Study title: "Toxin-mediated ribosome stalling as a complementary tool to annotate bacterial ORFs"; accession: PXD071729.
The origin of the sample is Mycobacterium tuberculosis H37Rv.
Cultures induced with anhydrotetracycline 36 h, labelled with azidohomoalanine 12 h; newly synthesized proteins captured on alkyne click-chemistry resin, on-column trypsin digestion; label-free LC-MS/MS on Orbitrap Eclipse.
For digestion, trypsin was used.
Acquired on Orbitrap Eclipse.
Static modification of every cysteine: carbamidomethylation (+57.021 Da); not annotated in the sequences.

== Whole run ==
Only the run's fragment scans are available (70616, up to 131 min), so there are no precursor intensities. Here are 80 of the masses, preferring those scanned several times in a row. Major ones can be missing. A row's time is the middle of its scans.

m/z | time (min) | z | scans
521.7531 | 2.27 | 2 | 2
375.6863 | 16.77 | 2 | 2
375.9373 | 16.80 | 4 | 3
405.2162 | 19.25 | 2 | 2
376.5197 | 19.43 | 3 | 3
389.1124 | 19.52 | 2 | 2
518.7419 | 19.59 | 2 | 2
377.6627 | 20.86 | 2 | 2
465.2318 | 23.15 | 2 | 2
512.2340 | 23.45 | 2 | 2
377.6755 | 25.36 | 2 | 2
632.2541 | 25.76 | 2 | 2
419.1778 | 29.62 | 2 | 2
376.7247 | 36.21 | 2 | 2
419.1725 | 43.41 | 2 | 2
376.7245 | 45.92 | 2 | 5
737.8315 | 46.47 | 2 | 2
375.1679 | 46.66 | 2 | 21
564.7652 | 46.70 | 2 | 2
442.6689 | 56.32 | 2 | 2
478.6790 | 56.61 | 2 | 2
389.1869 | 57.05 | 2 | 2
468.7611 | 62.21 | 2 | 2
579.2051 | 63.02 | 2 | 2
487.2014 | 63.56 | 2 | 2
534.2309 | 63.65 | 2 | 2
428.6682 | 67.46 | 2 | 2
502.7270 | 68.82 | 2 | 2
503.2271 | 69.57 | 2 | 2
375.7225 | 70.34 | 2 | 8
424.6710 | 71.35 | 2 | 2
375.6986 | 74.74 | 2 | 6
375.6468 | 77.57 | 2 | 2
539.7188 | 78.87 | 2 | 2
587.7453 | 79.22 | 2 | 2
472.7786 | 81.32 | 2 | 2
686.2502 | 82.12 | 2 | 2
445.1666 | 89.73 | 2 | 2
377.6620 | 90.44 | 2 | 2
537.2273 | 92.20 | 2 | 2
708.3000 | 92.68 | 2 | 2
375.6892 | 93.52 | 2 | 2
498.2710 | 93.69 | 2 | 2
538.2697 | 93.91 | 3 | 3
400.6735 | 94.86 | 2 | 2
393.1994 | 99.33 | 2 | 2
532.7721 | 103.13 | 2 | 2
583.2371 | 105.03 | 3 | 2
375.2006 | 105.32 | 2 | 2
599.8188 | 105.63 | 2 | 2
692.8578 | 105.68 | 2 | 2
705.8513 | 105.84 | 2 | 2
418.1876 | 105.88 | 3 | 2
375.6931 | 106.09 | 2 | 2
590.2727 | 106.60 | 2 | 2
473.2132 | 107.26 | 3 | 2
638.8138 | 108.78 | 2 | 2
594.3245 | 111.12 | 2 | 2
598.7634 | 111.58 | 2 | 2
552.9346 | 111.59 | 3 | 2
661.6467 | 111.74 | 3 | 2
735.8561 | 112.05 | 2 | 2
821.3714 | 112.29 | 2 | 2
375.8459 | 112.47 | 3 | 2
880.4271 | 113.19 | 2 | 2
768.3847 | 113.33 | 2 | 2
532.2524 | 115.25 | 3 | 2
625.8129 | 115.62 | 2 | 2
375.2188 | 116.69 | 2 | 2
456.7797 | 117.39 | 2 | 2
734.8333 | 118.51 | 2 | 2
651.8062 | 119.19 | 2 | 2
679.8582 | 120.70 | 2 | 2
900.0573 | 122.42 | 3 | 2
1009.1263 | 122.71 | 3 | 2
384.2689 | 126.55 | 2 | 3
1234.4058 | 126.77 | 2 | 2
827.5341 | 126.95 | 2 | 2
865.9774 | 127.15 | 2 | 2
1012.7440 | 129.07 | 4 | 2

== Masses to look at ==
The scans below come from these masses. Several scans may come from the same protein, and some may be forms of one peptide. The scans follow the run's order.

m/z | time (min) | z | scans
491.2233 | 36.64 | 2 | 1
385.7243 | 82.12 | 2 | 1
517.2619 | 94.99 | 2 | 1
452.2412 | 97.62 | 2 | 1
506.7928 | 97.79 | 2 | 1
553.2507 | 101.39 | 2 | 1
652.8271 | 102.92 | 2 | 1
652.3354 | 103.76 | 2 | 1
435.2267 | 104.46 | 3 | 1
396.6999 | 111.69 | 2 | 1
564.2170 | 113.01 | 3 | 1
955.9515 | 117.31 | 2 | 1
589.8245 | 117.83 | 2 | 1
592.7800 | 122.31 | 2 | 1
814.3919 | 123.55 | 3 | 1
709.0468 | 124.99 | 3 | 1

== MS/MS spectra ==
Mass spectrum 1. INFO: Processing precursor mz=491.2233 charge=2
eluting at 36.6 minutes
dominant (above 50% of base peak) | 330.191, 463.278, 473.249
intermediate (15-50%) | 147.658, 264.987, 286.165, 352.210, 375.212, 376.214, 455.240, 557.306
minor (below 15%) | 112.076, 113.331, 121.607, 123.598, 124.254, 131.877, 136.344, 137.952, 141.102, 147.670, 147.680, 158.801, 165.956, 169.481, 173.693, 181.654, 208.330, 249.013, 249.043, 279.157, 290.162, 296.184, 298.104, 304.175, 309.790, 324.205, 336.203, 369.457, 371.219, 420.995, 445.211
What each peak is: nothing assigned
Suggested sequence: unassigned

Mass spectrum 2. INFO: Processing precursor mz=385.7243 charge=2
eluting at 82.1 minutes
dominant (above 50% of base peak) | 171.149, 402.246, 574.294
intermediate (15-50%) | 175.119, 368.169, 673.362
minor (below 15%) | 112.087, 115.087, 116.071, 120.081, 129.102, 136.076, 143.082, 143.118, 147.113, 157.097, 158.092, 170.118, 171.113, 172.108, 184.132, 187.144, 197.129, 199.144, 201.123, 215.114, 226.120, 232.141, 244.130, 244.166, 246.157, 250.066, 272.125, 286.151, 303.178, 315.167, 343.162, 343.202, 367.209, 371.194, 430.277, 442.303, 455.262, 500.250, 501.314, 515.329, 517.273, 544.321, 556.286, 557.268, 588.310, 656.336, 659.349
What each peak is: 115.087 a2, 129.102 y1-H2O, 143.082 b2, 147.113 y1, 442.303 y4
Suggested sequence: AAADPVVK 90%
Likely interfering peptide: VVGDVAGR (2+, m/z 386.72): 175.119 y1, 199.144 b2, 232.141 y2, 303.178 y3, 371.194 b4, 402.246 y4, 517.273 y5, 574.294 y6, 673.362 y7

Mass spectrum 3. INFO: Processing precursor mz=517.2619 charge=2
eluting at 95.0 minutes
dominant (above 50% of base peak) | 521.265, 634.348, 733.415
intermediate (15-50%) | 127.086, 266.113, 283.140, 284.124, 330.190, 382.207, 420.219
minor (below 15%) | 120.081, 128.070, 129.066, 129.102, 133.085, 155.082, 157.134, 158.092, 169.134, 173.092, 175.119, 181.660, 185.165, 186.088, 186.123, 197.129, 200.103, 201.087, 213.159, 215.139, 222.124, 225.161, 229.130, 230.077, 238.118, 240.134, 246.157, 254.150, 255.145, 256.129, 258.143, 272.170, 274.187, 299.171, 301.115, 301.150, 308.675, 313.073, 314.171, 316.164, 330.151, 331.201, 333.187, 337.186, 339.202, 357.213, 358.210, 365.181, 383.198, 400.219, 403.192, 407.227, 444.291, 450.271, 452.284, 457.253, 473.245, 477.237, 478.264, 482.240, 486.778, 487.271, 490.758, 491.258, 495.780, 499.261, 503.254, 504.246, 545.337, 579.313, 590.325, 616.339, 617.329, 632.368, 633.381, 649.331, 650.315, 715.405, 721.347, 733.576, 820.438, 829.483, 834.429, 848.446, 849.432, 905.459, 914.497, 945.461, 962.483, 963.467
What each peak is: 129.066 b2, 158.092 a3, 175.119 y1, 186.088 b3, 274.187 y2, 301.115 b4, 358.210 y7-H2O++, 444.291 y4, 545.337 y5, 632.368 y6, 715.405 y7-H2O, 733.415 y7, 848.446 y8, 905.459 y9, 945.461 y10-NH3, 962.483 y10
Suggested sequence: AGGDTSTLGVR 90%

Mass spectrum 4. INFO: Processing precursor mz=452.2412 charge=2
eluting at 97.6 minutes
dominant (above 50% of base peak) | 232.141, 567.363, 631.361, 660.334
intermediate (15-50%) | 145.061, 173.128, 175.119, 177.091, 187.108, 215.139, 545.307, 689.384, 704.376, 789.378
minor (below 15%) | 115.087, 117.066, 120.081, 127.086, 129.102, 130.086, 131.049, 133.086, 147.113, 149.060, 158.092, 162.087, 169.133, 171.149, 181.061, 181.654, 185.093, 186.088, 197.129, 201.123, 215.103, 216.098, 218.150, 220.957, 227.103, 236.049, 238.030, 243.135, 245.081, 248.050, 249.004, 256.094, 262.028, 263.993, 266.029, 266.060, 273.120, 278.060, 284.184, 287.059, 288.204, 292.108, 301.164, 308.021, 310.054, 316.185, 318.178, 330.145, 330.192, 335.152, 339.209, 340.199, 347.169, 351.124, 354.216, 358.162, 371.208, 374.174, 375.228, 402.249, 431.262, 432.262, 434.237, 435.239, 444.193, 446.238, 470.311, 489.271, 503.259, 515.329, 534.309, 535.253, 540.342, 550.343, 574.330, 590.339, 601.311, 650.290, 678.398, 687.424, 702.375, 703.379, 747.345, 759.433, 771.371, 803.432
What each peak is: 117.066 a2, 145.061 b2, 158.092 y1-NH3, 175.119 y1, 256.094 b3-NH3, 273.120 b3, 284.184 y5-CH4SO++, 288.204 y2, 316.185 y5++, 435.239 y3, 470.311 y4-CH4SO, 534.309 y4, 567.363 y5-CH4SO, 631.361 y5
Suggested sequence: SGQPVM[Oxidation]IR 99%
Likely interfering peptide: IEDVVDGR (2+, m/z 451.73): 232.141 y2, 243.135 b2, 347.169 y3, 358.162 b3, 446.238 y4, 545.307 y5, 660.334 y6, 789.378 y7

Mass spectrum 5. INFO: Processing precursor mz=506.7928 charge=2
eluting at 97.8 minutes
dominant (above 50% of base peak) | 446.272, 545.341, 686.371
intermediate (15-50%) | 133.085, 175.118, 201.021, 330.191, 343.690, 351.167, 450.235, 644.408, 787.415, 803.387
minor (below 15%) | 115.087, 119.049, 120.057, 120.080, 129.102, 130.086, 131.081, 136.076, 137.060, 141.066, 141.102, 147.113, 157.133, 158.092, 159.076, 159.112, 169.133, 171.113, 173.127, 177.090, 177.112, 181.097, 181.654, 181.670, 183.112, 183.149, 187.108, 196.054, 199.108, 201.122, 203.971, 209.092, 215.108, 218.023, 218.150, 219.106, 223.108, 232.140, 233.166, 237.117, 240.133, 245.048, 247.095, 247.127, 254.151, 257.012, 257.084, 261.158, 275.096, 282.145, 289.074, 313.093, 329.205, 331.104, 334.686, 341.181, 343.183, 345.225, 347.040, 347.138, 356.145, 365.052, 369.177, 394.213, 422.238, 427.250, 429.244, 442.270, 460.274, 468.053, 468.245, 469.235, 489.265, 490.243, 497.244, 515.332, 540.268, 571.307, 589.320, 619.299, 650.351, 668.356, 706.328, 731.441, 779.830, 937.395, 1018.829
What each peak is: 158.092 y1-NH3, 175.118 y1, 183.112 a2, 232.140 y2, 254.151 a3, 282.145 b3, 341.181 a4, 345.225 y3, 351.167 b4-H2O, 369.177 b4, 429.244 y4-NH3, 442.270 y9-H2O++, 446.272 y4, 450.235 b5-H2O, 468.245 b5, 545.341 y5, 644.408 y6, 650.351 b7-H2O, 668.356 b7, 731.441 y7
Suggested sequence: [Gln->pyro-Glu]-QVASVVTLGR 99%
Likely interfering peptide: EPTPEELAK (2+, m/z 507.26): 147.113 y1, 218.150 y2, 460.274 y4, 589.320 y5, 686.371 y6, 787.415 y7

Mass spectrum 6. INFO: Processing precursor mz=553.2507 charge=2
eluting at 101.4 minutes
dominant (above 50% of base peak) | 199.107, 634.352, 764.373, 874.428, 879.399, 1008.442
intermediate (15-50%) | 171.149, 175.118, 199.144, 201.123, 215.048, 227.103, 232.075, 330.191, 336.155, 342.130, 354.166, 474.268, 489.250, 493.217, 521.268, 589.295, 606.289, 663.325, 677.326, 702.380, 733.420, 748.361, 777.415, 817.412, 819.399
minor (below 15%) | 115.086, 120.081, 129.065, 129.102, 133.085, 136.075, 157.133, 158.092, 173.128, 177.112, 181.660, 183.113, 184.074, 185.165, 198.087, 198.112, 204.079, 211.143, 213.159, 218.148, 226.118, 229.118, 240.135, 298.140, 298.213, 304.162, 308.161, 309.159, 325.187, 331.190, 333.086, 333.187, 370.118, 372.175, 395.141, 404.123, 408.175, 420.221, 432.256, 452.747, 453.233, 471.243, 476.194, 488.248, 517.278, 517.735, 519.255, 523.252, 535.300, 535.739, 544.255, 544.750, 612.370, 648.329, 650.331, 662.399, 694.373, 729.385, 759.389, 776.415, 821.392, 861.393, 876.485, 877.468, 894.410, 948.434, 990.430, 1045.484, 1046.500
What each peak is: 158.092 y1-NH3, 175.118 y1, 204.079 a2, 232.075 b2, 304.162 y2, 404.123 b4, 474.268 y4, 517.735 y9++, 589.295 y5, 702.380 y6, 817.412 y7, 874.428 y8
Suggested sequence: ACGDIDGLER 99%
Likely interfering peptide: VVVVGGTPEAAASTNER (3+, m/z 552.96): 199.144 b2, 298.213 b3, 519.255 y4, 606.289 y5, 612.370 b7, 677.326 y6, 748.361 y7, 819.399 y8, 948.434 y9

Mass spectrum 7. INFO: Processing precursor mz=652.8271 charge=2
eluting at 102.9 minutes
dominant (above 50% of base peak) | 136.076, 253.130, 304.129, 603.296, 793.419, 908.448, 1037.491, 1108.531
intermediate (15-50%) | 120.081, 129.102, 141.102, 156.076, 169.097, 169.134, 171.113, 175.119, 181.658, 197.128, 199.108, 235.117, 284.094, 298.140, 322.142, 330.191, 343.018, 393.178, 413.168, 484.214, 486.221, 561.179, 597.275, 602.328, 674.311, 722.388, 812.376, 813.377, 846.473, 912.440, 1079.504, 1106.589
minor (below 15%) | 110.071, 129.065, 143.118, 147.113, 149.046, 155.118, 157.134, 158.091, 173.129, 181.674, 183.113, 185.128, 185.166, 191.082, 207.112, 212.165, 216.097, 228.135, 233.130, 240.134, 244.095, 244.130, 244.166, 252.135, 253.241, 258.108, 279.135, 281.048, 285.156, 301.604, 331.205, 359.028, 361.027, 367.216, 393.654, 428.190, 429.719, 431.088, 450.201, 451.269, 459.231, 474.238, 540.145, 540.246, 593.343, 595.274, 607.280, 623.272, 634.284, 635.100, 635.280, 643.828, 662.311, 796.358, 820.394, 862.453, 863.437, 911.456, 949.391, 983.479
What each peak is: 136.076 Imm-Y, 158.091 y1-NH3, 169.134 a2, 175.119 y1, 197.128 b2, 298.140 int. PAE, 331.205 y3, 413.168 int. PAEN[Deamidated], 593.343 y5, 603.296 y11++, 643.828 precursor-H2O++, 722.388 y6, 793.419 y7, 908.448 y8, 1037.491 y9, 1108.531 y10
Suggested sequence: VPAEN[Deamidated]AEYVGVR 99%

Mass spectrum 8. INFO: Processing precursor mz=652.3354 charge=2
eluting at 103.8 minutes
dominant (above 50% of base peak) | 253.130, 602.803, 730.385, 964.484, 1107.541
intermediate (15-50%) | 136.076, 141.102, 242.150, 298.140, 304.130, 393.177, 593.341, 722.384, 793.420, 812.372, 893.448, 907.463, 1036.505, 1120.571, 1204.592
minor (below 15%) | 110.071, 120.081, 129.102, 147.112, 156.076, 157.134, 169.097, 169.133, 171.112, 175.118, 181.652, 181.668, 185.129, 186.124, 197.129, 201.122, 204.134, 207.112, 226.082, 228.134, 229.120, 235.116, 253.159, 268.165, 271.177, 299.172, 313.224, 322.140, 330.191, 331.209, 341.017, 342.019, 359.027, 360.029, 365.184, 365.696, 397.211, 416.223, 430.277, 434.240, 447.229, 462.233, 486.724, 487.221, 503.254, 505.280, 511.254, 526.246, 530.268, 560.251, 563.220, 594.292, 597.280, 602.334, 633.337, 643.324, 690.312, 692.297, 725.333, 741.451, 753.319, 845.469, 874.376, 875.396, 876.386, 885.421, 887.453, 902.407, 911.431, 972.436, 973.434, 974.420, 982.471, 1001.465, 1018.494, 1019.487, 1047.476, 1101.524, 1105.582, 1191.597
Relative to scan 7, the neutral mass is about 0.98 Da lighter. The peaks in common include scan 7's b2, y1, y3, y5, y6 and y7. Shifted by that mass, divided by the ion's charge: that scan's y8 to 907.463, y9 to 1036.505, y10 to 1107.541, y11++ to 602.803.
What each peak is: 136.076 Imm-Y, 169.133 a2, 175.118 y1, 197.129 b2, 268.165 b3, 298.140 int. PAE, 331.209 y3, 397.211 b4, 430.277 y4, 511.254 b5, 593.341 y5, 594.292 y11-NH3++, 602.803 y11++, 643.324 precursor-H2O++, 722.384 y6, 793.420 y7, 907.463 y8, 1018.494 y9-H2O, 1019.487 y9-NH3, 1036.505 y9, 1107.541 y10, 1204.592 y11
Suggested sequence: VPAENAEYVGVR 99%
Likely interfering peptide: IAGVAYPQGTTAR (2+, m/z 652.85): 185.129 b2, 242.150 b3, 730.385 y7, 893.448 y8, 964.484 y9, 1120.571 y11

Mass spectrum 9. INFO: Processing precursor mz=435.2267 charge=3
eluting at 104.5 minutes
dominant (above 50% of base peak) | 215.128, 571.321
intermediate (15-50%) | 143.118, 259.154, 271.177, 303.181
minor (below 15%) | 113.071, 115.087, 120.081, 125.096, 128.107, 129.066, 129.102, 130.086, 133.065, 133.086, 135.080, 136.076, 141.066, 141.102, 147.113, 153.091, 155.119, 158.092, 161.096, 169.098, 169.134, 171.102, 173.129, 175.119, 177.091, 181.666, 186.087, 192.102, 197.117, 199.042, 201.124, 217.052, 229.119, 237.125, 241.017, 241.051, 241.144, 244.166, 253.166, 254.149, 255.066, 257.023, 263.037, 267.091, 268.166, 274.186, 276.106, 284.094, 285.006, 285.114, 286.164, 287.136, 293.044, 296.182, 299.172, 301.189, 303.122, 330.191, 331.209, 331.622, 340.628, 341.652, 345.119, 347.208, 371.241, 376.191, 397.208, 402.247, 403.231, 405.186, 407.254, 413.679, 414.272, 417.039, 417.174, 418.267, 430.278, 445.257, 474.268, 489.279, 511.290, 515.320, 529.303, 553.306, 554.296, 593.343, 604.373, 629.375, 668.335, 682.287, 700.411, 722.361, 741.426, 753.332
The same neutral mass as scan 8, in a different charge state. Recurring here: that scan's b3, b4, y1, y3, y4 and y5.
What each peak is: 136.076 Imm-Y, 158.092 y1-NH3, 169.134 a2, 175.119 y1, 268.166 b3, 274.186 y2, 331.209 y3, 397.208 b4, 430.278 y4, 593.343 y5
Suggested sequence: VPAENAEYVGVR 90%
Likely interfering peptide: GAGIPAVER (2+, m/z 435.25): 129.066 b2, 186.087 b3, 299.172 b4, 403.231 y3, 474.268 y4, 571.321 y5, 741.426 y7

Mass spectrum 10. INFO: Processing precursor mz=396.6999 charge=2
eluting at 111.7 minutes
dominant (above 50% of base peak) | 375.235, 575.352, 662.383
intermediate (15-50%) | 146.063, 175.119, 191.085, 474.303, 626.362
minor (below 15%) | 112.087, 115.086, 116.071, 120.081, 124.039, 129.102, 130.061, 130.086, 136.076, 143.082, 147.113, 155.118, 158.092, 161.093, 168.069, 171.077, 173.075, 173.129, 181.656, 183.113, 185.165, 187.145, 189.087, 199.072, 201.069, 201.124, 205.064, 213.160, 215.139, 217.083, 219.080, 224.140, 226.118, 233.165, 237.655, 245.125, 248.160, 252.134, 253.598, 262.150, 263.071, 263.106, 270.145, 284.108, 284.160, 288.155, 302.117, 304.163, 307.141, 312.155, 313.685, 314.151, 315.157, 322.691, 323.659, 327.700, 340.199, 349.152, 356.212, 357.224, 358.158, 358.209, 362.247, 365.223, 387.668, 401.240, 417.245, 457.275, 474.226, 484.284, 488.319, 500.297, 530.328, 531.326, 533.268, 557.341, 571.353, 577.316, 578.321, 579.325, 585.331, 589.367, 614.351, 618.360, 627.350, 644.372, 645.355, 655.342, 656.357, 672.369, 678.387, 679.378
What each peak is: 129.102 y1-H2O, 130.086 y1-NH3, 147.113 y1, 199.072 b2-CH4SO, 263.071 b2, 312.155 b3-CH4SO, 417.245 y4, 530.328 y5, 627.350 y6-H2O, 645.355 y6
Suggested sequence: M[Oxidation]DLVNGK 90%

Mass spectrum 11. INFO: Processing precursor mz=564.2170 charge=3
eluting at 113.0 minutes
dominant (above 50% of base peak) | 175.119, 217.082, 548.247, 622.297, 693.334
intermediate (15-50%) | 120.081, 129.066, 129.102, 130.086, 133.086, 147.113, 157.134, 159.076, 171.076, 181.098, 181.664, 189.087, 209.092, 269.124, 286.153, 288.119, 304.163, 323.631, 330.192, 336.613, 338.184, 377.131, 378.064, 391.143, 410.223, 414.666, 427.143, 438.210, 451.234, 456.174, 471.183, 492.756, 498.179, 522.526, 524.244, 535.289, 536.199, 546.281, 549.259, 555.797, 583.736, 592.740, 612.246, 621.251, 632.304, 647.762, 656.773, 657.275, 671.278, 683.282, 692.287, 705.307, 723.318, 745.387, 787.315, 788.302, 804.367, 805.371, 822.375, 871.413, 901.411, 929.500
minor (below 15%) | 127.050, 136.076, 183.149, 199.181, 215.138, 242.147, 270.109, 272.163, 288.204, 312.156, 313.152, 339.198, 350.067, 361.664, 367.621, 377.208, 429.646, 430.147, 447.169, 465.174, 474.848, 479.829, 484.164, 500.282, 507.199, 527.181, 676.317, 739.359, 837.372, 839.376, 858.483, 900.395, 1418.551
What each peak is: nothing assigned
Suggested sequence: no peptide assigned

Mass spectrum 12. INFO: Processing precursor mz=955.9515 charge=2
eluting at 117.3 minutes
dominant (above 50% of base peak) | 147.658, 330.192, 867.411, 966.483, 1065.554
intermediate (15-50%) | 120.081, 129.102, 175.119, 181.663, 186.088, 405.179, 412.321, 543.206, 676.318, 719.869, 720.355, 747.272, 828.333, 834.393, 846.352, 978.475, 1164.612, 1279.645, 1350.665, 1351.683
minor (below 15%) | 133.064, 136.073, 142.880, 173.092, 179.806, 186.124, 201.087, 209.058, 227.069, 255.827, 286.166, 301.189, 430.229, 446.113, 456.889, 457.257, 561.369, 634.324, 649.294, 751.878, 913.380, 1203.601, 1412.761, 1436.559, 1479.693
What each peak is: 120.081 Imm-F, 173.092 b2, 175.119 y1, 201.087 int. EA, 543.206 b6-H2O, 720.355 y6, 747.272 b8, 828.333 b9-H2O, 846.352 b9, 867.411 y7, 966.483 y8, 1065.554 y9, 1164.612 y10, 1279.645 y11, 1350.665 y12
Suggested sequence: ATDGSEADVVVFNTCAVR 99%

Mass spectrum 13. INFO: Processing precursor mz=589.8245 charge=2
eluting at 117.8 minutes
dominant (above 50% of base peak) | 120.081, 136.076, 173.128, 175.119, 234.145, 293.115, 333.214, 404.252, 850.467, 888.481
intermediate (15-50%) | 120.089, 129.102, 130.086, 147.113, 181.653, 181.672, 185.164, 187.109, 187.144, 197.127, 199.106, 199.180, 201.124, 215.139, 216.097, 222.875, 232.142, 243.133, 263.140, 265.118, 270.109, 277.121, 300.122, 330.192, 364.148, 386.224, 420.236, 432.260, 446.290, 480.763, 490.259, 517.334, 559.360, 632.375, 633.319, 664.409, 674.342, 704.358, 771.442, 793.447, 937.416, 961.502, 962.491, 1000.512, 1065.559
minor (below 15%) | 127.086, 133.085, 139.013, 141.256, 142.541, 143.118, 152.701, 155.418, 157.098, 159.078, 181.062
What each peak is: 120.081 Imm-F, 129.102 y1-H2O, 130.086 y1-NH3, 147.113 y1, 173.128 a2, 201.124 b2, 234.145 y2, 333.214 y3, 404.252 y4, 480.763 y9-H2O++, 517.334 y5, 664.409 y6, 793.447 y7, 850.467 y8, 961.502 y9-NH3, 1065.559 y10
Suggested sequence: LSQGEFIAVSK 99%
Likely interfering peptide: YEALATEIDR (2+, m/z 590.80): 175.119 y1, 293.115 b2, 364.148 b3, 633.319 y5, 704.358 y6, 888.481 y8

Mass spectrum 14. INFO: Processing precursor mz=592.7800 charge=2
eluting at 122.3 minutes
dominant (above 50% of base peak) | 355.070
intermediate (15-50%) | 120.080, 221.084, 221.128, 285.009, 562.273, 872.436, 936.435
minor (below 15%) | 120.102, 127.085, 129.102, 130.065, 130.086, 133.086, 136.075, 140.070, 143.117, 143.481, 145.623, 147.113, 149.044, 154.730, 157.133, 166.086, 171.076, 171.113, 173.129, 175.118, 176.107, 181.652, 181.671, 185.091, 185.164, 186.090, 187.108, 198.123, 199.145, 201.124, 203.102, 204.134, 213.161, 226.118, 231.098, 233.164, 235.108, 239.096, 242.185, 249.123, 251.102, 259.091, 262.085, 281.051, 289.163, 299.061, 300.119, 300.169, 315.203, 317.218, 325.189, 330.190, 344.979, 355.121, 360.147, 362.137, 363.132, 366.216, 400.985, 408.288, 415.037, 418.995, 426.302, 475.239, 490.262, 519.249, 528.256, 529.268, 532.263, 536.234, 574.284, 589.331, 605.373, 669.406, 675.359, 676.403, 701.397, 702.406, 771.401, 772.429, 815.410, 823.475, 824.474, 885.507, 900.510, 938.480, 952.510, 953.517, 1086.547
What each peak is: 120.080 Imm-F, 175.118 y1, 221.128 a2, 249.123 b2, 289.163 y2, 475.239 y3, 519.249 y9++, 562.273 y4, 675.359 y5, 872.436 y8-CH4SO, 936.435 y8
Suggested sequence: FTGGM[Oxidation]ISWNR 99%

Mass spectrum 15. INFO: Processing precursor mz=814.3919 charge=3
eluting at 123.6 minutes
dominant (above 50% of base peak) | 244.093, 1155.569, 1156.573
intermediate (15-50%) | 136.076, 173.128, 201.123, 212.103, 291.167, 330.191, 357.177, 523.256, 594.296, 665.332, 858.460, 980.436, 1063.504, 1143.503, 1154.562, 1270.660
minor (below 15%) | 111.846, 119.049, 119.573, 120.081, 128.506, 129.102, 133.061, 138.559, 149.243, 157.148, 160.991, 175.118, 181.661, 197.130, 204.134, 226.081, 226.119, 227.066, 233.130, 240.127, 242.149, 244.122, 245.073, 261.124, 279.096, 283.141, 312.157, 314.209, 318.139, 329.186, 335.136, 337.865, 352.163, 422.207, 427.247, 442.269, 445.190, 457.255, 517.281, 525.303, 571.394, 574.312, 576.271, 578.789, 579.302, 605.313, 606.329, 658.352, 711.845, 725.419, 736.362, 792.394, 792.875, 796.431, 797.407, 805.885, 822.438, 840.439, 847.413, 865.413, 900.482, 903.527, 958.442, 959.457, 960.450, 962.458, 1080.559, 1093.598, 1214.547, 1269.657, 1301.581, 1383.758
What each peak is: 129.102 y1-H2O, 136.076 Imm-Y, 173.128 a2, 201.123 b2, 204.134 y2, 283.141 int. PNA, 291.167 y3, 314.209 b3, 329.186 int. LQS, 422.207 y4, 442.269 b4, 523.256 y5, 594.296 y6, 665.332 y7, 725.419 b7-H2O, 736.362 y8, 840.439 b8-H2O, 847.413 y9-H2O, 858.460 b8, 865.413 y9, 980.436 y10, 1143.503 y11, 1214.547 y12, 1301.581 y13
Suggested sequence: TVLQSTLDPNASAYDEAAATMSGK 99%

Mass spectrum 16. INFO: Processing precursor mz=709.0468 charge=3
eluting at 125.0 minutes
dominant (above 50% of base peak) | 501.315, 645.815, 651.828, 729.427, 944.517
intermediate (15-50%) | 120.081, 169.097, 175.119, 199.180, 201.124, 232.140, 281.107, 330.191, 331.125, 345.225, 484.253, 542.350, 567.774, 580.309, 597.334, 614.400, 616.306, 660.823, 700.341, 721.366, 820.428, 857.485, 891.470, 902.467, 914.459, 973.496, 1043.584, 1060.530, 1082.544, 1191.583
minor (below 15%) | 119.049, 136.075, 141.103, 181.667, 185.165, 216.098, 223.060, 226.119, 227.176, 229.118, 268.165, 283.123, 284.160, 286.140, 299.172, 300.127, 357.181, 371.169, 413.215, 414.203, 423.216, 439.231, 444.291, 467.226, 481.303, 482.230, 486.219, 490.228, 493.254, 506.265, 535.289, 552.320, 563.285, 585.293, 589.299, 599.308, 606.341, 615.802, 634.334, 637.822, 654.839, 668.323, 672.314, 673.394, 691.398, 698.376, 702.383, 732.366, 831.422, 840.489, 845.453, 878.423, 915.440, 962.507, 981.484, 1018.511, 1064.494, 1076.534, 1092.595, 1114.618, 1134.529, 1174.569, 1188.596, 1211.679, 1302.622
What each peak is: 175.119 y1, 232.140 y2, 268.165 int. PAV, 286.140 int. DLG, 299.172 b3, 331.125 int. SQD, 345.225 y3, 371.169 int. ANNA, 413.215 b4, 444.291 y4, 467.226 b5-NH3, 484.253 b5, 501.315 y5, 580.309 b6-NH3, 597.334 b6, 606.341 y12++, 614.400 y6, 698.376 b7, 729.427 y7, 857.485 y8, 914.459 b9, 944.517 y9, 1043.584 y10, 1082.544 b11, 1114.618 y11, 1211.679 y12
Suggested sequence: LANNAITTDPAVSQDLGVIGR 99%

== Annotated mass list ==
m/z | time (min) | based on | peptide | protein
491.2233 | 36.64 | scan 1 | unknown | -
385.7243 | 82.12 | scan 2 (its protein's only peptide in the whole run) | AAADPVVK | echA11 (rests on one peptide)
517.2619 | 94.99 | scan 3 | AGGDTSTLGVR | Possible conserved transmembrane alanine and glycine rich protein (I6XF52)
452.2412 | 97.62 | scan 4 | SGQPVM[Oxidation]IR | Uncharacterized protein (A0A066RVX7)
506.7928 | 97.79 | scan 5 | [Gln->pyro-Glu]-QVASVVTLGR | lpqB
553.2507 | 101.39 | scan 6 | ACGDIDGLER | miaB
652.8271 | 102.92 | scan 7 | VPAEN[Deamidated]AEYVGVR | carD
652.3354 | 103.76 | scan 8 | VPAENAEYVGVR | carD
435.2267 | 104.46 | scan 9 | VPAENAEYVGVR | carD
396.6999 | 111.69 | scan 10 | M[Oxidation]DLVNGK | car
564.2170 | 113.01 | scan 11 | unknown | -
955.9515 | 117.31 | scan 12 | ATDGSEADVVVFNTCAVR | miaB
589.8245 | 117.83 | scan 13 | LSQGEFIAVSK | car
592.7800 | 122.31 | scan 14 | FTGGM[Oxidation]ISWNR | Possible conserved transmembrane alanine and glycine rich protein (I6XF52)
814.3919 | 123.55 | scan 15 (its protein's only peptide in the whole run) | TVLQSTLDPNASAYDEAAATMSGK | Acetyl-CoA carboxylase (A0AAQ2U2D8) (rests on one peptide)
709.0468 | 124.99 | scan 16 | LANNAITTDPAVSQDLGVIGR | Rv3193c

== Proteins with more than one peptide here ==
- Scans 3 and 14: 2 peptides of Possible conserved transmembrane alanine and glycine rich protein (Rv2721c, I6XF52). These scans cover residues 52-62 and 370-379 of its 699 residues.
- Scans 6 and 12: 2 peptides of tRNA-2-methylthio-N(6)-dimethylallyladenosine synthase (miaB, P9WK05). These scans cover residues 89-106 and 282-291 of its 545 residues.
- Scans 10 and 13: 2 peptides of Carboxylic acid reductase (car, Q50631). These scans cover residues 507-517 and 792-798 of its 1168 residues.